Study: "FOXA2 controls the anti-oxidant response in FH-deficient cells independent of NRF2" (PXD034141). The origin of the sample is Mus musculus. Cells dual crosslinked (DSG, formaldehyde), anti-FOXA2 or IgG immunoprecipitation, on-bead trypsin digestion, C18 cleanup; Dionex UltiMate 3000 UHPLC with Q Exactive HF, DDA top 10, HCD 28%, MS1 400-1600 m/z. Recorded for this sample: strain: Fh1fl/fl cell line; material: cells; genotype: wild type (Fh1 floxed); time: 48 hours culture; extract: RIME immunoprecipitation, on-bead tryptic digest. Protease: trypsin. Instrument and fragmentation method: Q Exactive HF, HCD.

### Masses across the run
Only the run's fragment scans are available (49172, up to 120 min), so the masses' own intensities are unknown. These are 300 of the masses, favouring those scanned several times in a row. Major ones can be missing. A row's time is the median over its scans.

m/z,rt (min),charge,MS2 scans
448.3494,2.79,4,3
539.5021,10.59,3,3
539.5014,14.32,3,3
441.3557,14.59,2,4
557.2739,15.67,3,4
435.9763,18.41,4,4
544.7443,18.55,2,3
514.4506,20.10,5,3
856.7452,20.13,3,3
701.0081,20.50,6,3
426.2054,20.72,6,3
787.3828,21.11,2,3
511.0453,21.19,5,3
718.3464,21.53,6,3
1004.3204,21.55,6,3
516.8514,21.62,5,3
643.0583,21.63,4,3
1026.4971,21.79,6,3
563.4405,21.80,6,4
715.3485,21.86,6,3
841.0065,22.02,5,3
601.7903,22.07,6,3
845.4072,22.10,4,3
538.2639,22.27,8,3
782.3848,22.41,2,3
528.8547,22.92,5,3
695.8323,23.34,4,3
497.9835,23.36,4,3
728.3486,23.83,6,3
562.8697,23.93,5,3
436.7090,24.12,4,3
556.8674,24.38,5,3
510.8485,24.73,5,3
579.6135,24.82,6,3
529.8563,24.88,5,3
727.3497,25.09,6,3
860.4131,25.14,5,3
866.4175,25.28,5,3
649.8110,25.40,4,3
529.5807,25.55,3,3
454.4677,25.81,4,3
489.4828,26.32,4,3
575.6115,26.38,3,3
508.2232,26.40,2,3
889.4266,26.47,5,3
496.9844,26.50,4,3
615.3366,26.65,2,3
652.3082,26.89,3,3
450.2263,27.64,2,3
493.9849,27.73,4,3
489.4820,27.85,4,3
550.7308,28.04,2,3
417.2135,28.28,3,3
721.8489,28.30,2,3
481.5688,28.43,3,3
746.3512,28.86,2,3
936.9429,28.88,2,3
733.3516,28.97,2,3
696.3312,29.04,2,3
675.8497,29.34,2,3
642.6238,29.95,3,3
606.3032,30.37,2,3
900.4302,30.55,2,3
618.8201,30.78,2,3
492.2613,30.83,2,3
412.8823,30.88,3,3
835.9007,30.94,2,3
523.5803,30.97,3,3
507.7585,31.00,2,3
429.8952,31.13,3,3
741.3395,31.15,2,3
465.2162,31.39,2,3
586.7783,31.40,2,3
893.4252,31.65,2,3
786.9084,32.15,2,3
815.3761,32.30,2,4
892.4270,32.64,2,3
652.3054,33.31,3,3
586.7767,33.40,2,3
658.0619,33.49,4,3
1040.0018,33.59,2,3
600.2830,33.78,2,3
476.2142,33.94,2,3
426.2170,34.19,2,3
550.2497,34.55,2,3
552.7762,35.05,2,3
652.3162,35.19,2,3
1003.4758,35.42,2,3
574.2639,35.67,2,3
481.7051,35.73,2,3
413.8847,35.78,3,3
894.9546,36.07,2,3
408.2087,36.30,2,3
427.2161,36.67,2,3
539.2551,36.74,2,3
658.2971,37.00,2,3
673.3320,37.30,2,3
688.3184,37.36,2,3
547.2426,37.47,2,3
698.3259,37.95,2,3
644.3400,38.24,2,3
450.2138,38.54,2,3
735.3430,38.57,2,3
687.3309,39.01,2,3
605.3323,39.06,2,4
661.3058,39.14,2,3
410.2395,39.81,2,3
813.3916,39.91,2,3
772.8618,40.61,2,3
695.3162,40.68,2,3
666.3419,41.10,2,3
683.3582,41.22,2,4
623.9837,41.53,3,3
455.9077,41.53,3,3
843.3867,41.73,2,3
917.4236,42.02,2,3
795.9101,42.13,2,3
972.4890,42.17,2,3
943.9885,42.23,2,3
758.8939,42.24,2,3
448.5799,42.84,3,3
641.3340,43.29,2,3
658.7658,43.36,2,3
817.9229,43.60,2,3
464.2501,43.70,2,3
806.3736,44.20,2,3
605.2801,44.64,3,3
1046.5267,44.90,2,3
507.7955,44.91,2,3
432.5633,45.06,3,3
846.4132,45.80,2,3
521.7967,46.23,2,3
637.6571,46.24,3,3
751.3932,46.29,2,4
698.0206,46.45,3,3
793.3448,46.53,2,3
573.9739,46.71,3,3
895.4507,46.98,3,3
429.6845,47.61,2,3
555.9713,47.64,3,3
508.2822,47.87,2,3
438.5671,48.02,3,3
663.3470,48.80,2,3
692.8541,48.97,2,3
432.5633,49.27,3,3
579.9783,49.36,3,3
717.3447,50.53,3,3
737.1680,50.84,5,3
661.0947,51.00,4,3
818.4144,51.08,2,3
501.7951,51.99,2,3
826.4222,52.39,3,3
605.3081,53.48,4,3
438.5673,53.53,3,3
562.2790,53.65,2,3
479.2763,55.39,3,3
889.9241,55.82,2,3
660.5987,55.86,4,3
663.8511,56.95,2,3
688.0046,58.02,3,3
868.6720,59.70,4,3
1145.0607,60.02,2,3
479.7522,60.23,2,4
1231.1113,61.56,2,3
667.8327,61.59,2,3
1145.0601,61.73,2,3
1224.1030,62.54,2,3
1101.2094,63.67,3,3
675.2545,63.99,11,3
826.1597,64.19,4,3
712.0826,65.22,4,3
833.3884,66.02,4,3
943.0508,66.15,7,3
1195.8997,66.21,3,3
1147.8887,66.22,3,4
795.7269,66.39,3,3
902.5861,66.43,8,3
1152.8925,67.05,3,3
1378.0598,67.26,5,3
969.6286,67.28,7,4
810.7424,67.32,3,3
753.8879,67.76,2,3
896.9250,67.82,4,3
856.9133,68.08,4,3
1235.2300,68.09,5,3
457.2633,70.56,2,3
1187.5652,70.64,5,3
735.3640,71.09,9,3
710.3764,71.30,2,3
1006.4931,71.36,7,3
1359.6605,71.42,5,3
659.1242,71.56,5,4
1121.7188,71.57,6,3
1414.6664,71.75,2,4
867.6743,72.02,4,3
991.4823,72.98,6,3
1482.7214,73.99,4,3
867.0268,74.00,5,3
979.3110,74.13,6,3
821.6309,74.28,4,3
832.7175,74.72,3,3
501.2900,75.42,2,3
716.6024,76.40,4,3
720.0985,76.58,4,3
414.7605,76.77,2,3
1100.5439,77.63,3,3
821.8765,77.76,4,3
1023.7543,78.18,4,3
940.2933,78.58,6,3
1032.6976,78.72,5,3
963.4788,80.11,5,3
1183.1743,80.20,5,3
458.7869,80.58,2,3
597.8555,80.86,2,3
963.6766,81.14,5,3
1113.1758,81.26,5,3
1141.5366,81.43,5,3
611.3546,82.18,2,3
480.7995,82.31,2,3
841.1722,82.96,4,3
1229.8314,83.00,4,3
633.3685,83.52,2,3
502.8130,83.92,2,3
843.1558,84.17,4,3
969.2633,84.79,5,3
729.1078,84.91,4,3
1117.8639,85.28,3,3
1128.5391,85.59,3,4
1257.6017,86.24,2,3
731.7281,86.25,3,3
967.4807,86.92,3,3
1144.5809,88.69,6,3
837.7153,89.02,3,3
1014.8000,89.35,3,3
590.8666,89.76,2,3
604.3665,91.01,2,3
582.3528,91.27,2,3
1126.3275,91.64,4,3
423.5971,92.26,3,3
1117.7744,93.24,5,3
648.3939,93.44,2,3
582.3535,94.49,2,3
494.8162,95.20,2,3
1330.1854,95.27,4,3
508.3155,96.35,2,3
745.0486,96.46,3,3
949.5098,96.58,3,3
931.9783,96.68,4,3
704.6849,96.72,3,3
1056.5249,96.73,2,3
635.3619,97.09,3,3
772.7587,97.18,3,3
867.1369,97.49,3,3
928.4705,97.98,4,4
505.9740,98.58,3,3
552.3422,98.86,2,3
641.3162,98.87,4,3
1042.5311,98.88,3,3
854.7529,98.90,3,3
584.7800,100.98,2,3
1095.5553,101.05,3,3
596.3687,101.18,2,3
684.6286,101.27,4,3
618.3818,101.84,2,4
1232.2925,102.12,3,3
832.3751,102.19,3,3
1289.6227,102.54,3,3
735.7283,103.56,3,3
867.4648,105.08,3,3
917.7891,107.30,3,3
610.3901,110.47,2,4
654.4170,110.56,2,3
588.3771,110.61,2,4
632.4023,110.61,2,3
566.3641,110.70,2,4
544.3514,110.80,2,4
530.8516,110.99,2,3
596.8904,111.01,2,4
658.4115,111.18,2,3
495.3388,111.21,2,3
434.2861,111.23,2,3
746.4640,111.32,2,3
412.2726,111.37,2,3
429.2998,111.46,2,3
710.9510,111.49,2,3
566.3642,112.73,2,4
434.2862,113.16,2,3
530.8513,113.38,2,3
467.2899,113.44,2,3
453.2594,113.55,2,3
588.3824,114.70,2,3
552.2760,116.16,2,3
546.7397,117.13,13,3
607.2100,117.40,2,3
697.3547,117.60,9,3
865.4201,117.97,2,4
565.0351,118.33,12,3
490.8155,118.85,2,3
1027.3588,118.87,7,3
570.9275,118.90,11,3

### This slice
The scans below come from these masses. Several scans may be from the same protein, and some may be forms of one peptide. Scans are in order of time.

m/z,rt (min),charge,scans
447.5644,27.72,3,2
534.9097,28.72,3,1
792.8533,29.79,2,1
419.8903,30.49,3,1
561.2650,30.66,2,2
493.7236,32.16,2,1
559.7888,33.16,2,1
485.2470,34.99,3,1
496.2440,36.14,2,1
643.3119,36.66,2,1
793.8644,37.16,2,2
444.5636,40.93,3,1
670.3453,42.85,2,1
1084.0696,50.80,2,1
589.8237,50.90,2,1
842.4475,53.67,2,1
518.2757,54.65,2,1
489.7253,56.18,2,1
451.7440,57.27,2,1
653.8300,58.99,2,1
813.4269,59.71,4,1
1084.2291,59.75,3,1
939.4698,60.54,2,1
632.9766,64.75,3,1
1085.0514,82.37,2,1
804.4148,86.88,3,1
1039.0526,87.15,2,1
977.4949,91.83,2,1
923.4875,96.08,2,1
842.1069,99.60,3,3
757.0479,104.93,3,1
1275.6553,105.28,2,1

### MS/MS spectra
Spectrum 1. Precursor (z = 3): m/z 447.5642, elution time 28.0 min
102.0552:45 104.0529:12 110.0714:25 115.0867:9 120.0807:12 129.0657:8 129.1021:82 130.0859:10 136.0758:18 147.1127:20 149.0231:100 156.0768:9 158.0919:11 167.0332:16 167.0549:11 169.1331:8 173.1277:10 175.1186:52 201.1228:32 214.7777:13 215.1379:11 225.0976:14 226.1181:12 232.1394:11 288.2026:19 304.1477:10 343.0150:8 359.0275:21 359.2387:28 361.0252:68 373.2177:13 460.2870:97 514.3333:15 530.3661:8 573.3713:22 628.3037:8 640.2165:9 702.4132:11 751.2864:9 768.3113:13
Assigned peaks:
* 175.1186 = y1 +R
* 288.2026 = y2 +L
* 359.2387 = y3 +A
* 460.2870 = y4 +T
* 573.3713 = y5 +I
* 702.4132 = y6 +E
* 768.3113 = b6
* 158.0919 = y1-17
* 226.1181 = b2-18
* 751.2864 = b6-17
* 102.0552 = imm(E)
* 110.0714 = imm(H)
Best hit: KN[Deamidated]HEEEITALR [0.80]
From: Keratin, type I cytoskeletal 19 (Krt19, P19001) (or a close relative), if the peptide is right

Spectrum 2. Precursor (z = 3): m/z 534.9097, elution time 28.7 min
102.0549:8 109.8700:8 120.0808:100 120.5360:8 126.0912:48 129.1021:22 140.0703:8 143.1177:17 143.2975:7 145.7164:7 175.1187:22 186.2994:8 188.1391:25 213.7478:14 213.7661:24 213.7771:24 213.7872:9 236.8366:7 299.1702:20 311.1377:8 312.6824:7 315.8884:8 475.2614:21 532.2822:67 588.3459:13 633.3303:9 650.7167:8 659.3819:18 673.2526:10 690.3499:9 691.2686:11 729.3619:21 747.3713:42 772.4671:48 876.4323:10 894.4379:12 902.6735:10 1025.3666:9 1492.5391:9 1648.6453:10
Assigned peaks:
* 175.1187 = y1 +R
* 475.2614 = y5
* 532.2822 = y6 +G
* 633.3303 = y7 +T
* 690.3499 = y8 +G
* 747.3713 = y9 +G
* 894.4379 = y10 +F
* 729.3619 = y9-18
* 876.4323 = y10-18
* 691.2686 = b7-18
* 120.0808 = imm(F)
Best hit: QTSAM[Oxidation]SSFGGTGGGSVR [0.90]
From: Keratin, type I cytoskeletal 19 (Krt19, P19001) (or a close relative)

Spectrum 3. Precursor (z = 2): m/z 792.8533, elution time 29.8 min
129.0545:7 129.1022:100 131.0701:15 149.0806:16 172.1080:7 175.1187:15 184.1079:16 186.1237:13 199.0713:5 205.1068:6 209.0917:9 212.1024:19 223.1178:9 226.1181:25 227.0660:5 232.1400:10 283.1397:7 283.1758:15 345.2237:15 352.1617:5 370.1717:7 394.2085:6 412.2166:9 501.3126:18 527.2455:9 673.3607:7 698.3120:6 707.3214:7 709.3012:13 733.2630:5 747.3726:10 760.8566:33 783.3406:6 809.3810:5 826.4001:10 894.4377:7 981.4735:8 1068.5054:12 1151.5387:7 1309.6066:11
Assigned peaks:
* 175.1187 = y1 +R
* 747.3726 = y9
* 894.4377 = y10 +F
* 981.4735 = y11 +S
* 1068.5054 = y12 +S
* 212.1024 = b2 +QT[Dehydrated]
* 370.1717 = b4 +SA
* 1151.5387 = y13-64
* 1309.6066 = y15-64
* 352.1617 = b4-18
* 184.1079 = a2
* 760.8566 = parent-64^2
Best hit: QT[Dehydrated]SAM[Oxidation]SSFGGTGGGSVR [0.25]; alternatively QTS[Dehydrated]AM[Oxidation]SSFGGTGGGSVR [0.10]
The doubt is over which residue is modified.
From: Keratin, type I cytoskeletal 19 (Krt19, P19001) (or a close relative), if the peptide is right

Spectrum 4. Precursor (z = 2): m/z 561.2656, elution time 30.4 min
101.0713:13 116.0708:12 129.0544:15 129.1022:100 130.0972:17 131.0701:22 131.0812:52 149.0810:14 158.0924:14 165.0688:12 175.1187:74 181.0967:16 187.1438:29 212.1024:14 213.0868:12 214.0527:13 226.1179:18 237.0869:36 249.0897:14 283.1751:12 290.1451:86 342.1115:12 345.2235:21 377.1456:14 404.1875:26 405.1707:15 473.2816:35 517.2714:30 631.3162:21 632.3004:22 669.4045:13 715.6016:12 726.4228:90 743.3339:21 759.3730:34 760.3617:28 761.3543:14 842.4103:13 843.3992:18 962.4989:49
Assigned peaks:
* 175.1187 = y1 +R
* 290.1451 = y2 +D
* 404.1875 = y3 +N
* 517.2714 = y4 +L
* 632.3004 = y5 +N[Deamidated]
* 760.3617 = y6 +Q
* 158.0924 = y1-17
* 743.3339 = y6-17
* 843.3992 = y7-64
* 187.1438 = a2
* 377.1456 = TM[Oxidation]Q internal
* 101.0713 = imm(Q)
Best hit: ITM[Oxidation]QN[Deamidated]LNDR [0.40]; alternatively LTM[Oxidation]QN[Deamidated]LNDR [0.40]; alternatively ITM[Oxidation]QNLN[Deamidated]DR [0.10]; alternatively ITM[Oxidation]Q[Deamidated]NLNDR [0.05]
From: Keratin, type I cytoskeletal 19 (Krt19, P19001) (or a close relative)

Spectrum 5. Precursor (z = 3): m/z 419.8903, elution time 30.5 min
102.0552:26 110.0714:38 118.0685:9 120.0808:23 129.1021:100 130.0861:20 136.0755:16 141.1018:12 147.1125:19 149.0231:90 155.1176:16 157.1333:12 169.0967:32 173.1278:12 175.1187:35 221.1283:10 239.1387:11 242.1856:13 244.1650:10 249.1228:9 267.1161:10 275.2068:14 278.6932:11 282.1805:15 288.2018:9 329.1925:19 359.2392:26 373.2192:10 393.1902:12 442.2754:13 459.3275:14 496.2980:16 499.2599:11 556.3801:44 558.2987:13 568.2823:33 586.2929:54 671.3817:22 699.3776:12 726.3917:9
Assigned peaks:
* 175.1187 = y1 +R
* 288.2018 = y2 +L
* 359.2392 = y3 +A
* 496.2980 = y4 +H
* 726.3917 = y6 +TE
* 239.1387 = b2-17
* 102.0552 = imm(E)
* 110.0714 = imm(H)
* 120.0808 = imm(F)
Best hit: [Delta:H(2)C(2)]-TKFETEHALR [0.60]
From: Keratin, type I cytoskeletal 19 (Krt19, P19001) (or a close relative), if the peptide is right

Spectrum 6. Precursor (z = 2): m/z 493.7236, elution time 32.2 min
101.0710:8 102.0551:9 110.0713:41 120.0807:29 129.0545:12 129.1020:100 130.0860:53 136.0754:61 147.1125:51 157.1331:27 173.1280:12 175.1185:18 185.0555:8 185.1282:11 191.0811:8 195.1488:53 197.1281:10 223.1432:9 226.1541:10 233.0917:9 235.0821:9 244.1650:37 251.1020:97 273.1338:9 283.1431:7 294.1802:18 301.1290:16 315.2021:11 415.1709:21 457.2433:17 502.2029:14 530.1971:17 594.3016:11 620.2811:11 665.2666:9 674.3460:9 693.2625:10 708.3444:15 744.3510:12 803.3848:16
Assigned peaks:
* 147.1125 = y1 +K
* 294.1802 = y2 +F
* 457.2433 = y3 +Y
* 594.3016 = y4 +H
* 708.3444 = y5 +N
* 530.1971 = b4
* 693.2625 = b5 +Y
* 129.1020 = y1-18
* 130.0860 = y1-17
* 251.1020 = a2
* 502.2029 = a4
* 665.2666 = a5
* 273.1338 = HY-28 internal
* 301.1290 = HY internal
* 415.1709 = YNH internal
* 110.0713 = imm(H)
* 120.0807 = imm(F)
* 136.0754 = imm(Y)
Best hit: DYNHYFK [0.99]
From: Keratin, type I cytoskeletal 19 (Krt19, P19001) (or a close relative)

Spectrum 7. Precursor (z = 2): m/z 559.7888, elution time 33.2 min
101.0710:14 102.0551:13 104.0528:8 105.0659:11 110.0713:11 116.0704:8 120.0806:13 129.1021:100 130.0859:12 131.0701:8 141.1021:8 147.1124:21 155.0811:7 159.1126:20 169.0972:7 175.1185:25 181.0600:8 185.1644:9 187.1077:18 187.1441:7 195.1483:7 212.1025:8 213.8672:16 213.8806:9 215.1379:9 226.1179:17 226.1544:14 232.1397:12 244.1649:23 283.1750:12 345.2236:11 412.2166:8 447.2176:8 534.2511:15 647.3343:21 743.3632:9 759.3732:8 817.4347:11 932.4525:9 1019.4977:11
Assigned peaks:
* 147.1124 = y1 +K
* 447.2176 = y4 +GNE
* 534.2511 = y5 +S
* 647.3343 = y6 +L
* 817.4347 = y8 +GL
* 1019.4977 = y10 +SD
* 187.1077 = b2 +VS
* 129.1021 = y1-18
* 130.0859 = y1-17
* 169.0972 = b2-18
* 159.1126 = a2
* 102.0551 = imm(E)
Best hit: VSDGLLSGNEK [0.99]
From: Keratin, type I cytoskeletal 19 (Krt19, P19001) (or a close relative)

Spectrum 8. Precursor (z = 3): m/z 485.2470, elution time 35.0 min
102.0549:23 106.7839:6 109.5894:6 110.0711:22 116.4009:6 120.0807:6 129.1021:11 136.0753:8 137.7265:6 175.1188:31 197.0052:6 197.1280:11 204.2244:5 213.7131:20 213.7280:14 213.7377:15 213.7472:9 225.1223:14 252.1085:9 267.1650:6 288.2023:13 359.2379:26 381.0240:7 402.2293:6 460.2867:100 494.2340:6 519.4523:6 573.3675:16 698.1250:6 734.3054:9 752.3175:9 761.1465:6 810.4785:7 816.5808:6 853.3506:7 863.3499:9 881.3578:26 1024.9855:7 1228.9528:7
Assigned peaks:
* 175.1188 = y1 +R
* 288.2023 = y2 +L
* 359.2379 = y3 +A
* 460.2867 = y4 +T
* 573.3675 = y5 +I
* 494.2340 = b3 +K[Glutaryl]NH
* 752.3175 = b5 +EE
* 881.3578 = b6 +E
* 734.3054 = b5-18
* 863.3499 = b6-18
* 252.1085 = NH internal
* 102.0549 = imm(E)
* 110.0711 = imm(H)
Best hit: K[Glutaryl]NHEEEITALR [0.90]
From: Keratin, type I cytoskeletal 19 (Krt19, P19001) (or a close relative)

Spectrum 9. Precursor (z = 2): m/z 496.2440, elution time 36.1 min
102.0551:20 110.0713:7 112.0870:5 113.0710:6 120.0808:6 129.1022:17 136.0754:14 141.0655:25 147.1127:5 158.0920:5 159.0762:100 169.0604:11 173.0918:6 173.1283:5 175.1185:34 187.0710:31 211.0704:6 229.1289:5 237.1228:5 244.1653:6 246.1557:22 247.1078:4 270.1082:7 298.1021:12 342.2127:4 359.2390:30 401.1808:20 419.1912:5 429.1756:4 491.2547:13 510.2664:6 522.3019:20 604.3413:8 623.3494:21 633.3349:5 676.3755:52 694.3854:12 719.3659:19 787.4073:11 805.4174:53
Assigned peaks:
* 175.1185 = y1 +R
* 246.1557 = y2 +A
* 359.2390 = y3 +L
* 522.3019 = y4 +Y
* 623.3494 = y5 +T
* 694.3854 = y6 +A
* 805.4174 = y7 +E[Dehydrated]
* 187.0710 = b2 +DA
* 298.1021 = b3 +E[Dehydrated]
* 158.0920 = y1-17
* 229.1289 = y2-17
* 342.2127 = y3-17
* 676.3755 = y6-18
* 787.4073 = y7-18
* 169.0604 = b2-18
* 159.0762 = a2
* 270.1082 = a3
* 173.0918 = AT internal
* 112.0870 = imm(R-17)
* 136.0754 = imm(Y)
Best hit: DAE[Dehydrated]ATYLAR [0.85]
From: Keratin, type I cytoskeletal 19 (Krt19, P19001) (or a close relative)

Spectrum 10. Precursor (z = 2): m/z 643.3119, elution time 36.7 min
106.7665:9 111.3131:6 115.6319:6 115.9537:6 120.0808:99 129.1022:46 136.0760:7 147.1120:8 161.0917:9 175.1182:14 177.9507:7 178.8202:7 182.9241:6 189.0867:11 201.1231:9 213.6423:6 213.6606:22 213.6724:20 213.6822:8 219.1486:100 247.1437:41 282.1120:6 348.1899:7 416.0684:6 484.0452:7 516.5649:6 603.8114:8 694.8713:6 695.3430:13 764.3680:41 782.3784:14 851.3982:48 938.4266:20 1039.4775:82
Assigned peaks:
* 175.1182 = y1 +R
* 695.3430 = y7
* 782.3784 = y8 +S
* 851.3982 = y9 +S[Dehydrated]
* 938.4266 = y10 +S
* 1039.4775 = y11 +T
* 247.1437 = b2 +FV
* 348.1899 = b3 +T
* 764.3680 = y8-18
* 219.1486 = a2
* 161.0917 = TS-28 internal
* 189.0867 = TS internal
* 201.1231 = VT internal
* 120.0808 = imm(F)
* 136.0760 = imm(Y)
Best hit: FVTSS[Dehydrated]SGSYGGVR [0.45]; alternatively FVTSSS[Dehydrated]GSYGGVR [0.45]
The doubt is over which residue is modified.
From: Keratin, type I cytoskeletal 19 (Krt19, P19001) (or a close relative)

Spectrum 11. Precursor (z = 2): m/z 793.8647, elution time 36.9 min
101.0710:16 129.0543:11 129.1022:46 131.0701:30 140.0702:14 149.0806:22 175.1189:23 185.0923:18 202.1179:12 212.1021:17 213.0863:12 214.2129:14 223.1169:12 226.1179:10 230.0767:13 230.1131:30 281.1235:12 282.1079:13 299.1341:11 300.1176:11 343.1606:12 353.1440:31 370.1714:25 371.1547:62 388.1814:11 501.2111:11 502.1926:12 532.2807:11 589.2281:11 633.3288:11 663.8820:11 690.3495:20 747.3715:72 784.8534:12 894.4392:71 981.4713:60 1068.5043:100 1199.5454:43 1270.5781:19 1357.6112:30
Relative to scan 2, this peptide measures about 15.99 Da lighter. The peaks in common include that scan's y1, y6, y7, y8, y9 and y10.
Assigned peaks:
* 175.1189 = y1 +R
* 532.2807 = y6
* 633.3288 = y7 +T
* 690.3495 = y8 +G
* 747.3715 = y9 +G
* 894.4392 = y10 +F
* 981.4713 = y11 +S
* 1068.5043 = y12 +S
* 1199.5454 = y13 +M
* 1270.5781 = y14 +A
* 1357.6112 = y15 +S
* 230.1131 = b2 +QT
* 388.1814 = b4 +SA
* 212.1021 = b2-18
* 213.0863 = b2-17
* 299.1341 = b3-18
* 300.1176 = b3-17
* 370.1714 = b4-18
* 371.1547 = b4-17
* 501.2111 = b5-18
* 502.1926 = b5-17
* 589.2281 = b6-17
* 101.0710 = a1
* 202.1179 = a2
* 784.8534 = parent-18^2
Best hit: QTSAMSSFGGTGGGSVR [0.99]
From: Keratin, type I cytoskeletal 19 (Krt19, P19001) (or a close relative)

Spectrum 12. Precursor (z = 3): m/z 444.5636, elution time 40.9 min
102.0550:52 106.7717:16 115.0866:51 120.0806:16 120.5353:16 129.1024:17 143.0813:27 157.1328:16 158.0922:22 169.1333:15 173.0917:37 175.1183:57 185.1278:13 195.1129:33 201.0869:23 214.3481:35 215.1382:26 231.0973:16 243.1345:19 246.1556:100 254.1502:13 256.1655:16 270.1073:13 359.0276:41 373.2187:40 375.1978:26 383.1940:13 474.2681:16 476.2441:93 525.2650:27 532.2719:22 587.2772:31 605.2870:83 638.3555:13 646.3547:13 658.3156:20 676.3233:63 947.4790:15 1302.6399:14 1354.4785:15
Assigned peaks:
* 175.1183 = y1 +R
* 246.1556 = y2 +A
* 375.1978 = y3 +E
* 476.2441 = y4 +T
* 605.2870 = y5 +E
* 676.3233 = y6 +A
* 947.4790 = y9 +GTL
* 143.0813 = b2 +AA
* 256.1655 = b3 +L
* 158.0922 = y1-17
* 587.2772 = y5-18
* 658.3156 = y6-18
* 525.2650 = b6-18
* 638.3555 = b7-18
* 115.0866 = a2
* 157.1328 = AL-28 internal
* 173.0917 = AE-28 internal
* 185.1278 = AL internal
* 201.0869 = AE internal
* 215.1382 = TL internal
* 231.0973 = ET internal
* 243.1345 = LE internal
* 102.0550 = imm(E)
Best hit: AALEGTLAETEAR [0.99]
From: Keratin, type I cytoskeletal 19 (Krt19, P19001) (or a close relative)

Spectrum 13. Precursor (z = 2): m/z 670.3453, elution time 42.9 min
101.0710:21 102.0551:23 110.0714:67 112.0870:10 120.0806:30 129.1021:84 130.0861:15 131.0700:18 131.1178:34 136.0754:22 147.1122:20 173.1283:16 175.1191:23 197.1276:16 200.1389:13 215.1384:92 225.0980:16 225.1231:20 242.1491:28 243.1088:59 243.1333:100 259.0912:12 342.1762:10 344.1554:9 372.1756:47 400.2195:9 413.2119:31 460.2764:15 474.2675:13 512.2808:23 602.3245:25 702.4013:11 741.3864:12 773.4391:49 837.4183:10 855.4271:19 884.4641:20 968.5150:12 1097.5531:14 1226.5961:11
Assigned peaks:
* 243.1088 = y2 +HS
* 342.1762 = y3 +V
* 413.2119 = y4 +A
* 512.2808 = y5 +V
* 741.3864 = y7 +TQ
* 855.4271 = y8 +N
* 968.5150 = y9 +L
* 1097.5531 = y10 +E
* 1226.5961 = y11 +E
* 243.1333 = b2 +IE
* 372.1756 = b3 +E
* 225.0980 = y2-18
* 837.4183 = y8-18
* 225.1231 = b2-18
* 215.1384 = a2
* 259.0912 = EE internal
* 344.1554 = NTQ internal
* 400.2195 = TQVA internal
* 101.0710 = imm(Q)
* 102.0551 = imm(E)
* 110.0714 = imm(H)
Best hit: IEELNTQVAVHS [0.99]
From: Keratin, type I cytoskeletal 19 (Krt19, P19001) (or a close relative)

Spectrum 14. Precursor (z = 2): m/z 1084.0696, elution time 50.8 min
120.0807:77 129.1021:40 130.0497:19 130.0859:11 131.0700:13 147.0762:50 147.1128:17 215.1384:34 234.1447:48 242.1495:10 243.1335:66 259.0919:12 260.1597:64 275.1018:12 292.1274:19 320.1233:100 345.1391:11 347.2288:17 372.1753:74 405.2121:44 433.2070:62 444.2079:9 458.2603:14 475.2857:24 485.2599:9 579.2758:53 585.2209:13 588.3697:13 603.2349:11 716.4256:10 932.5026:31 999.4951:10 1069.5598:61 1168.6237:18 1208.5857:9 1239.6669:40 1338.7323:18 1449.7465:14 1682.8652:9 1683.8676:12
Relative to scan 13, this peptide measures about 827.45 Da heavier. Recurring here: that scan's b2 and b3. Moved by the same mass: that scan's y8 to 1682.8652 (y15 here).
Assigned peaks:
* 147.1128 = y1 +K
* 234.1447 = y2 +S
* 347.2288 = y3 +I
* 475.2857 = y4 +Q
* 588.3697 = y5 +I
* 716.4256 = y6 +Q
* 932.5026 = y8 +SE
* 1069.5598 = y9 +H
* 1168.6237 = y10 +V
* 1239.6669 = y11 +A
* 1338.7323 = y12 +V
* 1682.8652 = y15 +N[Deamidated]TQ
* 243.1335 = b2 +IE
* 372.1753 = b3 +E
* 485.2599 = b4 +L
* 999.4951 = b9
* 129.1021 = y1-18
* 130.0859 = y1-17
* 458.2603 = y4-17
* 215.1384 = a2
* 242.1495 = QI internal
* 259.0919 = EE internal
* 345.1391 = N[Deamidated]TQ internal
* 444.2079 = N[Deamidated]TQV internal
* 1683.8676 = y15 13C
Best hit: IEELN[Deamidated]TQVAVHSEQIQISK [0.70]; alternatively IEELNTQ[Deamidated]VAVHSEQIQISK [0.20]; alternatively IEELNTQVAVHSEQIQISK picked at isotope +1 [0.05]
From: Keratin, type I cytoskeletal 19 (Krt19, P19001) (or a close relative)

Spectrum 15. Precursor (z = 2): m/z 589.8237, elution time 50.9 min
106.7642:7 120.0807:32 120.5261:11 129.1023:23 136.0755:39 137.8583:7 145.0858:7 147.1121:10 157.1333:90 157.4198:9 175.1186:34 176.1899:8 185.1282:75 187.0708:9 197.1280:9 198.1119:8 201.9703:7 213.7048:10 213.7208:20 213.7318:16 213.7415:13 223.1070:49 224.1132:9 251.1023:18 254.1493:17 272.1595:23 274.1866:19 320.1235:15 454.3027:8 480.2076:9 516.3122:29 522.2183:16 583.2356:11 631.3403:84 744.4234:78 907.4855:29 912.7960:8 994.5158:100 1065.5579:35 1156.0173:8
Assigned peaks:
* 175.1186 = y1 +R
* 274.1866 = y2 +V
* 516.3122 = y3 +K[Glutaryl]
* 631.3403 = y4 +D
* 744.4234 = y5 +L
* 907.4855 = y6 +Y
* 994.5158 = y7 +S
* 1065.5579 = y8 +A
* 185.1282 = b2 +LA
* 272.1595 = b3 +S
* 254.1493 = b3-18
* 157.1333 = a2
* 223.1070 = SY-28 internal
* 251.1023 = SY internal
* 136.0755 = imm(Y)
Best hit: LASYLDK[Glutaryl]VR [0.90]
From: Keratin, type I cytoskeletal 19 (Krt19, P19001) (or a close relative)

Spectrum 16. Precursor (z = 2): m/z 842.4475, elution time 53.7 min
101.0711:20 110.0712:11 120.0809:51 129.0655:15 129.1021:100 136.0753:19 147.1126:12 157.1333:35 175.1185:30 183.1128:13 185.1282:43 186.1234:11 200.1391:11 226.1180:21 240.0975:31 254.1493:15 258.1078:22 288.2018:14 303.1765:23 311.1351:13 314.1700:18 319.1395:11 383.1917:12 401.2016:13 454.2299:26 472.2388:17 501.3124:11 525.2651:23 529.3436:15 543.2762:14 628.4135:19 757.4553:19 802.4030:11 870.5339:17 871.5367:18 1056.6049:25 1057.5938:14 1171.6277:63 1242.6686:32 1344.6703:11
Assigned peaks:
* 175.1185 = y1 +R
* 288.2018 = y2 +I
* 1057.5938 = y8
* 1171.6277 = y9 +N
* 1242.6686 = y10 +A
* 185.1282 = b2 +AL
* 314.1700 = b3 +E
* 157.1333 = a2
* 101.0711 = imm(Q)
Best hit: ALEQANGELEVK[Glutaryl]IR [0.85]
From: Keratin, type I cytoskeletal 19 (Krt19, P19001) (or a close relative)

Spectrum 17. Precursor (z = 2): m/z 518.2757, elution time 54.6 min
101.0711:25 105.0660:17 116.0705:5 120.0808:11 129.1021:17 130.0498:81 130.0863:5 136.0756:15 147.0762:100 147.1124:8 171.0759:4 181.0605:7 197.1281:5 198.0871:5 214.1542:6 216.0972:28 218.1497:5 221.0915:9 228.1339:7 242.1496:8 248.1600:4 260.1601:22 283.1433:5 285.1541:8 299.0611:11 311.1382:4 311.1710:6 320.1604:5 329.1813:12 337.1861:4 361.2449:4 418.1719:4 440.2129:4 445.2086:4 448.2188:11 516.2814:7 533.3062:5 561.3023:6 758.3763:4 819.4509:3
Assigned peaks:
* 147.0762 = y1 +Q
* 260.1601 = y2 +I
* 221.0915 = b2 +YG
* 320.1604 = b3 +V
* 448.2188 = b4 +Q
* 561.3023 = b5 +L
* 130.0498 = y1-17
* 242.1496 = y2-18
* 758.3763 = b7-18
* 533.3062 = a5
* 198.0871 = SQ-18 internal
* 216.0972 = SQ internal
* 228.1339 = VQ internal
* 285.1541 = GVQ internal
* 311.1710 = QLS-18 internal
* 329.1813 = QLS internal
* 101.0711 = imm(Q)
* 136.0756 = imm(Y)
Best hit: YGVQLSQIQ [0.99]
From: Keratin, type I cytoskeletal 19 (Krt19, P19001) (or a close relative)

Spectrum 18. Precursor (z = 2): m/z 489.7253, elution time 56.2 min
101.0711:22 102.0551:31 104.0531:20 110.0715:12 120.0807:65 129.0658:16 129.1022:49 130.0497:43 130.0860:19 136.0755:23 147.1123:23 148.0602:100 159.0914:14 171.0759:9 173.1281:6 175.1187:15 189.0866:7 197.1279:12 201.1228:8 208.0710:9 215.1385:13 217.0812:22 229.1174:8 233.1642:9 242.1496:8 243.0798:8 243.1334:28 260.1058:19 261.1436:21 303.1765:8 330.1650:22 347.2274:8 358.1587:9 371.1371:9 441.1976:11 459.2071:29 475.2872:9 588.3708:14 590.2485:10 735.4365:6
Assigned peaks:
* 148.0602 = y1 +E
* 261.1436 = y2 +I
* 217.0812 = b2 +TD
* 330.1650 = b3 +L
* 459.2071 = b4 +E
* 590.2485 = b5 +M
* 130.0497 = y1-18
* 243.1334 = y2-18
* 441.1976 = b4-18
* 189.0866 = a2
* 201.1228 = DL-28 internal
* 229.1174 = DL internal
* 242.1496 = QI internal
* 260.1058 = MQ internal
* 358.1587 = DLE internal
* 101.0711 = imm(Q)
* 102.0551 = imm(E)
* 104.0531 = imm(M)
Best hit: TDLEMQIE [0.99]
From: Keratin, type I cytoskeletal 19 (Krt19, P19001) (or a close relative)

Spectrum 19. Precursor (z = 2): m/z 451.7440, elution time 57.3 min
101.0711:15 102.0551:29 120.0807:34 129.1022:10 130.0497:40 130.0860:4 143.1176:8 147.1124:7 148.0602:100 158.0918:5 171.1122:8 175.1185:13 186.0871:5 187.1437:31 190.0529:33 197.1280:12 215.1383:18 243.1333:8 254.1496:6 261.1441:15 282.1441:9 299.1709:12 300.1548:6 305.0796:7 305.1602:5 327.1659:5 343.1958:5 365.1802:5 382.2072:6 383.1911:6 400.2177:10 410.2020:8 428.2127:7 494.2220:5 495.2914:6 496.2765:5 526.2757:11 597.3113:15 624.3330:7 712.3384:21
Assigned peaks:
* 148.0602 = y1 +E
* 261.1441 = y2 +I
* 215.1383 = b2 +TL
* 343.1958 = b3 +Q
* 400.2177 = b4 +G
* 130.0497 = y1-18
* 243.1333 = y2-18
* 197.1280 = b2-18
* 382.2072 = b4-18
* 383.1911 = b4-17
* 495.2914 = b5-18
* 496.2765 = b5-17
* 624.3330 = b6-18
* 187.1437 = a2
* 143.1176 = GL-28 internal
* 158.0918 = QG-28 internal
* 171.1122 = GL internal
* 186.0871 = QG internal
* 282.1441 = GLE-18 internal
* 299.1709 = LQG internal
* 300.1548 = GLE internal
* 428.2127 = QGLE internal
* 101.0711 = imm(Q)
* 102.0551 = imm(E)
Best hit: TLQGLEIE [0.50]; alternatively TIQGLEIE [0.50]
Leucine and isoleucine cannot be told apart here.
From: Keratin, type I cytoskeletal 19 (Krt19, P19001) (or a close relative)

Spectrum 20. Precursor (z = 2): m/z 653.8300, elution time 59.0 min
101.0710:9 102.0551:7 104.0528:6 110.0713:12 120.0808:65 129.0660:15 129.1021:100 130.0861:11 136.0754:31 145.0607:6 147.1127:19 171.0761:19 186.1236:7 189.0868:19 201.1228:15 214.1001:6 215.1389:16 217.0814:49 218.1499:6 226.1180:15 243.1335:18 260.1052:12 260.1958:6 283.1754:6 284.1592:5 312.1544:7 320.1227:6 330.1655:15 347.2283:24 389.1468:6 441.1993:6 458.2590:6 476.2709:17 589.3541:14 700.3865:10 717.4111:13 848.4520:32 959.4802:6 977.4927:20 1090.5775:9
Compared with scan 18, this peptide measures about 328.21 Da heavier. Shared peaks include scan 18's b2 and b3. Shifted by that mass: scan 18's y1 to 476.2709 (y4 here), y2 to 589.3541 (y5 here).
Assigned peaks:
* 147.1127 = y1 +K
* 260.1958 = y2 +L
* 347.2283 = y3 +S
* 476.2709 = y4 +E
* 589.3541 = y5 +I
* 717.4111 = y6 +Q
* 848.4520 = y7 +M
* 977.4927 = y8 +E
* 1090.5775 = y9 +L
* 217.0814 = b2 +TD
* 330.1655 = b3 +L
* 129.1021 = y1-18
* 130.0861 = y1-17
* 458.2590 = y4-18
* 700.3865 = y6-17
* 959.4802 = y8-18
* 312.1544 = b3-18
* 441.1993 = b4-18
* 189.0868 = a2
* 201.1228 = SL internal
* 215.1389 = LE-28 internal
* 243.1335 = LE internal
* 260.1052 = MQ internal
* 389.1468 = EMQ internal
* 101.0710 = imm(Q)
* 102.0551 = imm(E)
* 104.0528 = imm(M)
Best hit: TDLEMQIESLK [0.99]
From: Keratin, type I cytoskeletal 19 (Krt19, P19001) (or a close relative)

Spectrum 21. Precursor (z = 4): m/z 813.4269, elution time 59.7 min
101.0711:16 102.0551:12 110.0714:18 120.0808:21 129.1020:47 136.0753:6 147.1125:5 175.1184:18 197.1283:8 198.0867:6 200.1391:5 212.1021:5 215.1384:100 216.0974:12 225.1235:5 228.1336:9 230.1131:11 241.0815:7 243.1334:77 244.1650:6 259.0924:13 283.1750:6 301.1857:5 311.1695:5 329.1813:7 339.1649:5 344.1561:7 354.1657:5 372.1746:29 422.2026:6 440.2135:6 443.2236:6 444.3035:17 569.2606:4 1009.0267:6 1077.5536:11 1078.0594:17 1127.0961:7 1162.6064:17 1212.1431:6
Assigned peaks:
* 175.1184 = y1 +R
* 444.3035 = y3 +LR
* 1009.0267 = y16^2
* 1077.5536 = y17^2 +H
* 1127.0961 = y18^2 +V
* 1162.6064 = y19^2 +A
* 1212.1431 = y20^2 +V
* 243.1334 = b2 +IE
* 372.1746 = b3 +E
* 225.1235 = b2-18
* 354.1657 = b3-18
* 215.1384 = a2
* 198.0867 = NT-18 internal
* 200.1391 = LN-28 internal
* 212.1021 = TQ-18 internal
* 216.0974 = NT internal
* 228.1336 = LN internal
* 230.1131 = TQ internal
* 241.0815 = EE-18 internal
* 259.0924 = EE internal
* 311.1695 = LNT-18 internal
* 329.1813 = LNT internal
* 344.1561 = NTQ internal
* 443.2236 = NTQV internal
* 101.0711 = imm(Q)
* 102.0551 = imm(E)
* 110.0714 = imm(H)
* 1078.0594 = y17^2 13C
Best hit: IEELNTQVAVHSEQIQISK[Glutaryl]TEVTDLRR [0.30]
From: Keratin, type I cytoskeletal 19 (Krt19, P19001) (or a close relative), if the peptide is right

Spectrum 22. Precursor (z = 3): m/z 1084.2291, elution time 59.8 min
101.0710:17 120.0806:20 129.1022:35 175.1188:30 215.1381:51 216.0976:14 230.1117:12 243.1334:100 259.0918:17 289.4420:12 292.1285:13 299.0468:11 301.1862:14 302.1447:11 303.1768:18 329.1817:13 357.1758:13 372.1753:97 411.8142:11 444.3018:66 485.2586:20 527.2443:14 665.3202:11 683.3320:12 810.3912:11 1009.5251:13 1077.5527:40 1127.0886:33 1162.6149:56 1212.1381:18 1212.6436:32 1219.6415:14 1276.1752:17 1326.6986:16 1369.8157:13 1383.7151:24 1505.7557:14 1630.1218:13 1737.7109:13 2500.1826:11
Assigned peaks:
* 175.1188 = y1 +R
* 444.3018 = y3 +LR
* 1077.5527 = y17^2
* 1127.0886 = y18^2 +V
* 1162.6149 = y19^2 +A
* 1212.1381 = y20^2 +V
* 1276.1752 = y21^2 +Q
* 1326.6986 = y22^2 +T
* 1383.7151 = y23^2 +N
* 243.1334 = b2 +IE
* 372.1753 = b3 +E
* 485.2586 = b4 +L
* 810.3912 = b7-18
* 215.1381 = a2
* 216.0976 = NT internal
* 230.1117 = TQ internal
* 259.0918 = EE internal
* 329.1817 = LNT internal
* 357.1758 = ELN internal
* 101.0710 = imm(Q)
* 1212.6436 = y20^2 13C
Best hit: IEELNTQVAVHSEQIQISK[Glutaryl]TEVTDLRR [0.35]
From: Keratin, type I cytoskeletal 19 (Krt19, P19001) (or a close relative), if the peptide is right

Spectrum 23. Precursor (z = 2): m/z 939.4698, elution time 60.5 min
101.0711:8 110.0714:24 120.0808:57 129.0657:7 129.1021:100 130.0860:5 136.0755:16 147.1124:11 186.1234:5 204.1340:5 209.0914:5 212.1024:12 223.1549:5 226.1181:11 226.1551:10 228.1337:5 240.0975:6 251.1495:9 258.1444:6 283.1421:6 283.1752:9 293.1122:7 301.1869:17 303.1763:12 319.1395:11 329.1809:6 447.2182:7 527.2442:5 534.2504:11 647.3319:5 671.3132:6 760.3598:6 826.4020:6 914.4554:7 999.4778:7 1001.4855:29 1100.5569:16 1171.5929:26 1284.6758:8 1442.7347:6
Relative to scan 7, the neutral mass is about 759.36 Da heavier. Recurring here: that scan's y1, y4, y5 and y6.
Assigned peaks:
* 147.1124 = y1 +K
* 447.2182 = y4 +GNE
* 534.2504 = y5 +S
* 647.3319 = y6 +L
* 914.4554 = y9 +D[Dehydrated]GL
* 1001.4855 = y10 +S
* 1100.5569 = y11 +V
* 1171.5929 = y12 +A
* 1284.6758 = y13 +L
* 1442.7347 = y15 +GT
* 129.1021 = y1-18
* 130.0860 = y1-17
* 258.1444 = y2-18
* 760.3598 = b9-18
* 120.0808 = imm(F)
Best hit: GGSFSGTLAVSD[Dehydrated]GLLSGNEK [0.85]
From: Keratin, type I cytoskeletal 19 (Krt19, P19001) (or a close relative)

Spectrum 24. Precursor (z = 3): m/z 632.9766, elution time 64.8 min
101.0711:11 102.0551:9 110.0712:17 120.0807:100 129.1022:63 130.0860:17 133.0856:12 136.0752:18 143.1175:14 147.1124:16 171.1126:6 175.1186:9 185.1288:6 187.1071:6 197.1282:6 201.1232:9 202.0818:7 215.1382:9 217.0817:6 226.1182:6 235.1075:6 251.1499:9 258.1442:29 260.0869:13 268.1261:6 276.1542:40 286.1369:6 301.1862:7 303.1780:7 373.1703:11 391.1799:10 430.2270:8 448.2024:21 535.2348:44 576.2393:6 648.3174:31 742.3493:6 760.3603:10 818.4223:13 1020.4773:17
Assigned peaks:
* 147.1124 = y1 +K
* 276.1542 = y2 +E
* 391.1799 = y3 +N[Deamidated]
* 448.2024 = y4 +G
* 535.2348 = y5 +S
* 648.3174 = y6 +L
* 818.4223 = y8 +GL
* 1020.4773 = y10 +SD
* 202.0818 = b3 +GGS
* 129.1022 = y1-18
* 130.0860 = y1-17
* 258.1442 = y2-18
* 373.1703 = y3-18
* 576.2393 = b7-18
* 760.3603 = b9-18
* 143.1175 = AV-28 internal
* 171.1126 = AV internal
* 185.1288 = LA internal
* 187.1071 = VS internal
* 197.1282 = TL-18 internal
* 201.1232 = LS internal
* 215.1382 = TL internal
* 235.1075 = SF internal
* 260.0869 = SDG internal
* 286.1369 = DGL internal
* 102.0551 = imm(E)
* 120.0807 = imm(F)
Best hit: GGSFSGTLAVSDGLLSGN[Deamidated]EK [0.90]
From: Keratin, type I cytoskeletal 19 (Krt19, P19001) (or a close relative)

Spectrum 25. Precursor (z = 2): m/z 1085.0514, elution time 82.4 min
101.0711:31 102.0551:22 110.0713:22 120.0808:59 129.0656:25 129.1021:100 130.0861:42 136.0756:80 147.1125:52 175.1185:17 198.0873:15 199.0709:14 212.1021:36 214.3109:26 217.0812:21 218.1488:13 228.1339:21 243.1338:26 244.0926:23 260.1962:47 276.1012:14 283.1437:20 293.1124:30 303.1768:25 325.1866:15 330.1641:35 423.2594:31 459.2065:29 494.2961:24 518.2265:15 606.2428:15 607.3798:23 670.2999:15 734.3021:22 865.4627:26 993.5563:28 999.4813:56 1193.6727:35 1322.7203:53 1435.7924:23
Against scan 20, this peptide measures about 862.44 Da heavier. Shared peaks include scan 20's b2, b3, y1 and y2.
Assigned peaks:
* 147.1125 = y1 +K
* 260.1962 = y2 +L
* 423.2594 = y3 +Y
* 494.2961 = y4 +A
* 607.3798 = y5 +L
* 865.4627 = y7 +EE
* 993.5563 = y8 +K
* 1193.6727 = y10 +SL
* 1322.7203 = y11 +E
* 1435.7924 = y12 +I
* 217.0812 = b2 +TD
* 330.1641 = b3 +L
* 459.2065 = b4 +E
* 606.2428 = b5 +M[Oxidation]
* 734.3021 = b6 +Q
* 129.1021 = y1-18
* 130.0861 = y1-17
* 199.0709 = b2-18
* 670.2999 = b6-64
* 243.1338 = LE internal
* 276.1012 = M[Oxidation]Q internal
* 518.2265 = LEM[Oxidation]Q internal
* 101.0711 = imm(Q)
* 102.0551 = imm(E)
* 136.0756 = imm(Y)
Best hit: TDLEM[Oxidation]QIESLKEELAYLK [0.99]
From: Keratin, type I cytoskeletal 19 (Krt19, P19001) (or a close relative)

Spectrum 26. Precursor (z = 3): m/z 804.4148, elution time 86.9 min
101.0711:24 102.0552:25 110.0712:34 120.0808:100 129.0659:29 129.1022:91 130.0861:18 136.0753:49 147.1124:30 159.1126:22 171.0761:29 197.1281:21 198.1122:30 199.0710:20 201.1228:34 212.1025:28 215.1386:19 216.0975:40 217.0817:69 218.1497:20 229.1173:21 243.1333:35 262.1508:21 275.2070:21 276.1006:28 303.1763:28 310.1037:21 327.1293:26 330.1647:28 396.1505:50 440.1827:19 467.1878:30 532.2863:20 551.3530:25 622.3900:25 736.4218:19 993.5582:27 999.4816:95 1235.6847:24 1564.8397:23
Compared with scan 25, this peptide measures about 242.13 Da heavier. The peaks in common include scan 25's b2, b3 and y1. Moved by the same mass: scan 25's y8 to 1235.6847 (y9 here), y11 to 1564.8397 (y12 here).
Assigned peaks:
* 147.1124 = y1 +K
* 275.2070 = y2 +K
* 551.3530 = y4 +YL
* 622.3900 = y5 +A
* 993.5582 = y8 +EEL
* 1235.6847 = y9 +K[GG]
* 1564.8397 = y12 +ESL
* 217.0817 = b2 +TD
* 330.1647 = b3 +L
* 129.1022 = y1-18
* 130.0861 = y1-17
* 199.0710 = b2-18
* 101.0711 = imm(Q)
* 102.0552 = imm(E)
* 136.0753 = imm(Y)
Best hit: TDLEM[Oxidation]QIESLK[GG]EELAYLKK [0.90]
From: Keratin, type I cytoskeletal 19 (Krt19, P19001) (or a close relative)

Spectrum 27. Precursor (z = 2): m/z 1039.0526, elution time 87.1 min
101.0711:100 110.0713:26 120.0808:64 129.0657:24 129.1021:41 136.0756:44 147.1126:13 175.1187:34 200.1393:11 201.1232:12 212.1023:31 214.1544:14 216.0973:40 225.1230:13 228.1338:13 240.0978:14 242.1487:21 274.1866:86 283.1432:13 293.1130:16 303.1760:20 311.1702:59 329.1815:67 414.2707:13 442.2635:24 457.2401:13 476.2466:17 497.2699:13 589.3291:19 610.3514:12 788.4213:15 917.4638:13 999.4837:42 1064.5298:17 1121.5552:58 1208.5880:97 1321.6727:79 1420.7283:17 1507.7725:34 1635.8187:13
Assigned peaks:
* 175.1187 = y1 +R
* 274.1866 = y2 +V
* 476.2466 = y4 +SD
* 589.3291 = y5 +L
* 788.4213 = y7 +AQ
* 917.4638 = y8 +E
* 1064.5298 = y9 +F
* 1121.5552 = y10 +G
* 1208.5880 = y11 +S
* 1321.6727 = y12 +I
* 1420.7283 = y13 +V
* 1507.7725 = y14 +S
* 1635.8187 = y15 +Q
* 201.1232 = b2 +LS
* 329.1815 = b3 +Q
* 442.2635 = b4 +I
* 311.1702 = b3-18
* 414.2707 = a4
* 214.1544 = QI-28 internal
* 216.0973 = SQ internal
* 242.1487 = QI internal
* 457.2401 = SQIQ internal
* 101.0711 = imm(Q)
* 120.0808 = imm(F)
Best hit: LSQIQSVISGFEAQLSDVR [0.99]
From: Keratin, type I cytoskeletal 19 (Krt19, P19001) (or a close relative)

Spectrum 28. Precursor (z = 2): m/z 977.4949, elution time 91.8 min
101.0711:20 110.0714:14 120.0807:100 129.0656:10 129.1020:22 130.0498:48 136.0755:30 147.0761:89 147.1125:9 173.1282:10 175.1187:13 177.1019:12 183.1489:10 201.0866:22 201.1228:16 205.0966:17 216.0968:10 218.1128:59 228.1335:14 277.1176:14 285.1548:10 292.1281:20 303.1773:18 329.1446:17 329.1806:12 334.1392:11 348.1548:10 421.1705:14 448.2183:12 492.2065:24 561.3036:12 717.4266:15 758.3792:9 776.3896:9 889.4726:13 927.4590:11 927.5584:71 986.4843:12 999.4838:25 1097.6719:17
Relative to scan 17, the neutral mass is about 918.44 Da heavier. Recurring here: that scan's b4, b5 and y1.
Assigned peaks:
* 147.0761 = y1 +Q
* 218.1128 = y2 +A
* 448.2183 = b4
* 561.3036 = b5 +L
* 776.3896 = b7 +SQ
* 889.4726 = b8 +I
* 129.0656 = y1-18
* 130.0498 = y1-17
* 201.0866 = y2-17
* 329.1446 = y3-18
* 758.3792 = b7-18
* 173.1282 = LS-28 internal
* 177.1019 = GF-28 internal
* 201.1228 = LS internal
* 205.0966 = GF internal
* 216.0968 = SQ internal
* 228.1335 = VQ internal
* 277.1176 = FE internal
* 285.1548 = GVQ internal
* 292.1281 = SGF internal
* 329.1806 = QLS internal
* 334.1392 = GFE internal
* 348.1548 = FEA internal
* 421.1705 = SGFE internal
* 101.0711 = imm(Q)
* 120.0807 = imm(F)
* 136.0755 = imm(Y)
Best hit: YGVQLSQIQSVISGFEAQ [0.90]
From: Keratin, type I cytoskeletal 19 (Krt19, P19001) (or a close relative)

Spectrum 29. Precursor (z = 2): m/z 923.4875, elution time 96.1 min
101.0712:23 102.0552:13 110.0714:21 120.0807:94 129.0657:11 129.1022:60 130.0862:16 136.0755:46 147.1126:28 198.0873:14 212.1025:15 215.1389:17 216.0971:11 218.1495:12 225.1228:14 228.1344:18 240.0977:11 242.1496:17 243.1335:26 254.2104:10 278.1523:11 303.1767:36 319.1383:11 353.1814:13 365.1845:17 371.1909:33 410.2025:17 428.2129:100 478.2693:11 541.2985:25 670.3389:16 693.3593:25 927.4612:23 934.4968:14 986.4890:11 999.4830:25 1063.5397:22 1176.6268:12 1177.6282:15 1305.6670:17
Assigned peaks:
* 147.1126 = y1 +K
* 278.1523 = y2 +M
* 365.1845 = y3 +S
* 478.2693 = y4 +L
* 693.3593 = y6 +SQ
* 934.4968 = y8 +LQ
* 1063.5397 = y9 +E
* 1176.6268 = y10 +I
* 1305.6670 = y11 +E
* 243.1335 = b2 +[Formyl]-TL
* 371.1909 = b3 +Q
* 428.2129 = b4 +G
* 541.2985 = b5 +L
* 670.3389 = b6 +E
* 129.1022 = y1-18
* 130.0862 = y1-17
* 225.1228 = b2-18
* 353.1814 = b3-18
* 410.2025 = b4-18
* 102.0552 = a1
* 215.1389 = a2
* 198.0873 = QS-18 internal
* 216.0971 = QS internal
* 242.1496 = LQ internal
* 101.0712 = imm(Q)
* 1177.6282 = y10 13C
Best hit: [Formyl]-TLQGLEIELQSQLSMK [0.45]; alternatively [Formyl]-TIQGLEIELQSQLSMK [0.45]
Leucine and isoleucine cannot be told apart here.
From: Keratin, type I cytoskeletal 19 (Krt19, P19001) (or a close relative)

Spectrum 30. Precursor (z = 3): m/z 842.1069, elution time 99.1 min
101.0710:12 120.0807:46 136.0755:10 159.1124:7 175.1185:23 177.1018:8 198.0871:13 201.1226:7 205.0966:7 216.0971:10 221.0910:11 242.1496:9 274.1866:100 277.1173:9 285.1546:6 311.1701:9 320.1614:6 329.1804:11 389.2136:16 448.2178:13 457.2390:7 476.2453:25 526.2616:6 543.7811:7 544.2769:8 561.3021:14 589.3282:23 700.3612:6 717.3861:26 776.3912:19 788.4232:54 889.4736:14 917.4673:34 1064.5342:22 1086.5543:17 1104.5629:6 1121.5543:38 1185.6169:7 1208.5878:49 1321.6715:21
Relative to scan 27, this peptide measures about 447.21 Da heavier. The peaks in common include that scan's y4, y5, y7, y8, y9, y10, y11 and y12. Moved by the same mass: scan 27's b3 to 776.3912 (b7 here), b4 to 889.4736 (b8 here).
Assigned peaks:
* 175.1185 = y1 +R
* 274.1866 = y2 +V
* 389.2136 = y3 +D
* 476.2453 = y4 +S
* 589.3282 = y5 +L
* 717.3861 = y6 +Q
* 788.4232 = y7 +A
* 917.4673 = y8 +E
* 1064.5342 = y9 +F
* 1121.5543 = y10 +G
* 1208.5878 = y11 +S
* 1321.6715 = y12 +I
* 221.0910 = b2 +YG
* 320.1614 = b3 +V
* 448.2178 = b4 +Q
* 561.3021 = b5 +L
* 776.3912 = b7 +SQ
* 889.4736 = b8 +I
* 1104.5629 = b10 +QS
* 700.3612 = y6-17
* 544.2769 = b5-17
* 1086.5543 = b10-18
* 1185.6169 = b11-18
* 177.1018 = GF-28 internal
* 198.0871 = SQ-18 internal
* 201.1226 = LS internal
* 205.0966 = GF internal
* 216.0971 = SQ internal
* 242.1496 = QL internal
* 277.1173 = FE internal
* 285.1546 = GVQ internal
* 311.1701 = QLS-18 internal
* 329.1804 = QLS internal
* 457.2390 = QLSQ internal
* 101.0710 = imm(Q)
* 120.0807 = imm(F)
* 136.0755 = imm(Y)
Best hit: YGVQLSQIQSVISGFEAQLSDVR [0.99]
From: Keratin, type I cytoskeletal 19 (Krt19, P19001) (or a close relative)

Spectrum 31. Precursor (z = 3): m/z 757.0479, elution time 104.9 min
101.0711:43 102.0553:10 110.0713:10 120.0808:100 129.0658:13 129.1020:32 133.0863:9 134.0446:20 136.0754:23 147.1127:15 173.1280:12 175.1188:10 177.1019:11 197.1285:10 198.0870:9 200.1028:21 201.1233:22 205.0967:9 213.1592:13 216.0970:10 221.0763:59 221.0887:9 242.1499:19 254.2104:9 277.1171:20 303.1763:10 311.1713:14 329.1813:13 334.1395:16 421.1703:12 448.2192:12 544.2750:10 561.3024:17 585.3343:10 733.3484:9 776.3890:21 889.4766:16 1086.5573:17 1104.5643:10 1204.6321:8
Compared with scan 30, the neutral mass is about 255.18 Da lighter. Recurring here: scan 30's b2, b4, b5, b7, b8 and b10.
Assigned peaks:
* 134.0446 = y1 +D
* 221.0763 = y2 +S
* 221.0887 = b2 +YG
* 448.2192 = b4 +VQ
* 561.3024 = b5 +L
* 776.3890 = b7 +SQ
* 889.4766 = b8 +I
* 1104.5643 = b10 +QS
* 544.2750 = b5-17
* 1086.5573 = b10-18
* 173.1280 = LS-28 internal
* 177.1019 = GF-28 internal
* 198.0870 = SQ-18 internal
* 200.1028 = AQ internal
* 201.1233 = LS internal
* 205.0967 = GF internal
* 213.1592 = VI internal
* 216.0970 = SQ internal
* 242.1499 = QL internal
* 277.1171 = FE internal
* 311.1713 = QLS-18 internal
* 329.1813 = QLS internal
* 334.1395 = GFE internal
* 421.1703 = SGFE internal
* 101.0711 = imm(Q)
* 102.0553 = imm(E)
* 120.0808 = imm(F)
* 136.0754 = imm(Y)
Best hit: YGVQLSQIQSVISGFEAQLSD [0.90]
From: Keratin, type I cytoskeletal 19 (Krt19, P19001) (or a close relative)

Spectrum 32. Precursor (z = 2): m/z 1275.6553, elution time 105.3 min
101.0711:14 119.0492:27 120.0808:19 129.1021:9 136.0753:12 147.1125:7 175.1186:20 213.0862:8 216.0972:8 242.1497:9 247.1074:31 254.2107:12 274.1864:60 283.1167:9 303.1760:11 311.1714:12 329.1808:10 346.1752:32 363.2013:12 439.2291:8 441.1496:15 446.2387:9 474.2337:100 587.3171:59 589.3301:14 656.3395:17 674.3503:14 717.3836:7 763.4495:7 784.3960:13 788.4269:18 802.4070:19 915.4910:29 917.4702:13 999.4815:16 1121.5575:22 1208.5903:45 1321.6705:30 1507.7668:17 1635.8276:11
Compared with scan 30, the neutral mass is about 26.00 Da heavier. Recurring here: scan 30's y2, y5, y6, y7, y8, y10, y11 and y12. Moved by the same mass: scan 30's b7 to 802.4070, b8 to 915.4910.
Assigned peaks:
* 175.1186 = y1 +R
* 274.1864 = y2 +V
* 589.3301 = y5 +LSD
* 717.3836 = y6 +Q
* 788.4269 = y7 +A
* 917.4702 = y8 +E
* 1121.5575 = y10 +GF
* 1208.5903 = y11 +S
* 1321.6705 = y12 +I
* 1507.7668 = y14 +SV
* 1635.8276 = y15 +Q
* 247.1074 = b2 +[Delta:H(2)C(2)]-YG
* 346.1752 = b3 +V
* 474.2337 = b4 +Q
* 587.3171 = b5 +L
* 674.3503 = b6 +S
* 802.4070 = b7 +Q
* 915.4910 = b8 +I
* 656.3395 = b6-18
* 784.3960 = b7-18
* 446.2387 = a4
* 216.0972 = SQ internal
* 242.1497 = QL internal
* 311.1714 = QLS-18 internal
* 329.1808 = QLS internal
* 101.0711 = imm(Q)
* 120.0808 = imm(F)
* 136.0753 = imm(Y)
Best hit: [Delta:H(2)C(2)]-YGVQLSQIQSVISGFEAQLSDVR [0.90]
From: Keratin, type I cytoskeletal 19 (Krt19, P19001) (or a close relative)

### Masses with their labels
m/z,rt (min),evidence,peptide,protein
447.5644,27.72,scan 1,KN[Deamidated]HEEEITALR (uncertain),"Krt19 (or a close relative), if the peptide is right"
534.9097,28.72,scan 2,QTSAM[Oxidation]SSFGGTGGGSVR,Krt19 (or a close relative)
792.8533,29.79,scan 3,QT[Dehydrated]SAM[Oxidation]SSFGGTGGGSVR (only a guess),"Krt19 (or a close relative), if the peptide is right"
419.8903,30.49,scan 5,[Delta:H(2)C(2)]-TKFETEHALR (uncertain),"Krt19 (or a close relative), if the peptide is right"
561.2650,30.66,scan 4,ITM[Oxidation]QN[Deamidated]LNDR (site uncertain),Krt19 (or a close relative)
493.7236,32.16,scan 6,DYNHYFK,Krt19 (or a close relative)
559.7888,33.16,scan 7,VSDGLLSGNEK,Krt19 (or a close relative)
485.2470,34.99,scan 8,K[Glutaryl]NHEEEITALR,Krt19 (or a close relative)
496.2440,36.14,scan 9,DAE[Dehydrated]ATYLAR,Krt19 (or a close relative)
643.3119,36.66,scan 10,FVTSS[Dehydrated]SGSYGGVR (site uncertain),Krt19 (or a close relative)
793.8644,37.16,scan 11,QTSAMSSFGGTGGGSVR,Krt19 (or a close relative)
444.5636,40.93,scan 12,AALEGTLAETEAR,Krt19 (or a close relative)
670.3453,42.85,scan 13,IEELNTQVAVHS,Krt19 (or a close relative)
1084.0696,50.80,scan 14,IEELN[Deamidated]TQVAVHSEQIQISK (modification uncertain),Krt19 (or a close relative)
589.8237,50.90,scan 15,LASYLDK[Glutaryl]VR,Krt19 (or a close relative)
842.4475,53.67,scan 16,ALEQANGELEVK[Glutaryl]IR,Krt19 (or a close relative)
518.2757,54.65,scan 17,YGVQLSQIQ,Krt19 (or a close relative)
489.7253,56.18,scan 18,TDLEMQIE,Krt19 (or a close relative)
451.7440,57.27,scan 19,TLQGLEIE (I or L uncertain),Krt19 (or a close relative)
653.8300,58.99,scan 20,TDLEMQIESLK,Krt19 (or a close relative)
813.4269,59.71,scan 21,IEELNTQVAVHSEQIQISK[Glutaryl]TEVTDLRR (only a guess),"Krt19 (or a close relative), if the peptide is right"
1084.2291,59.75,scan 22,IEELNTQVAVHSEQIQISK[Glutaryl]TEVTDLRR (only a guess),"Krt19 (or a close relative), if the peptide is right"
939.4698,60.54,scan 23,GGSFSGTLAVSD[Dehydrated]GLLSGNEK,Krt19 (or a close relative)
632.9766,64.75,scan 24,GGSFSGTLAVSDGLLSGN[Deamidated]EK,Krt19 (or a close relative)
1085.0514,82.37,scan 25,TDLEM[Oxidation]QIESLKEELAYLK,Krt19 (or a close relative)
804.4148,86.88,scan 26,TDLEM[Oxidation]QIESLK[GG]EELAYLKK,Krt19 (or a close relative)
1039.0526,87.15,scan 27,LSQIQSVISGFEAQLSDVR,Krt19 (or a close relative)
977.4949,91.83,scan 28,YGVQLSQIQSVISGFEAQ,Krt19 (or a close relative)
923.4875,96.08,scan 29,[Formyl]-TLQGLEIELQSQLSMK (I or L uncertain),Krt19 (or a close relative)
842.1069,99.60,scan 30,YGVQLSQIQSVISGFEAQLSDVR,Krt19 (or a close relative)
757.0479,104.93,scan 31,YGVQLSQIQSVISGFEAQLSD,Krt19 (or a close relative)
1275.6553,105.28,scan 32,[Delta:H(2)C(2)]-YGVQLSQIQSVISGFEAQLSDVR,Krt19 (or a close relative)

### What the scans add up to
- Scans 2, 4, 6, 7, 8, 9, 10, 11, 12, 13, 14, 15, 16, 17, 18, 19, 20, 23, 24, 25, 26, 27, 28, 29, 30, 31 and 32: 24 peptides of Keratin, type I cytoskeletal 19 (Krt19, P19001). These scans cover residues 8-24, 52-116, 129-135, 201-229, 269-296 and 305-356 of its 403 residues. 5 of the peptides could also come from a close relative. Scans 1, 3, 5, 21 and 22 may belong here too.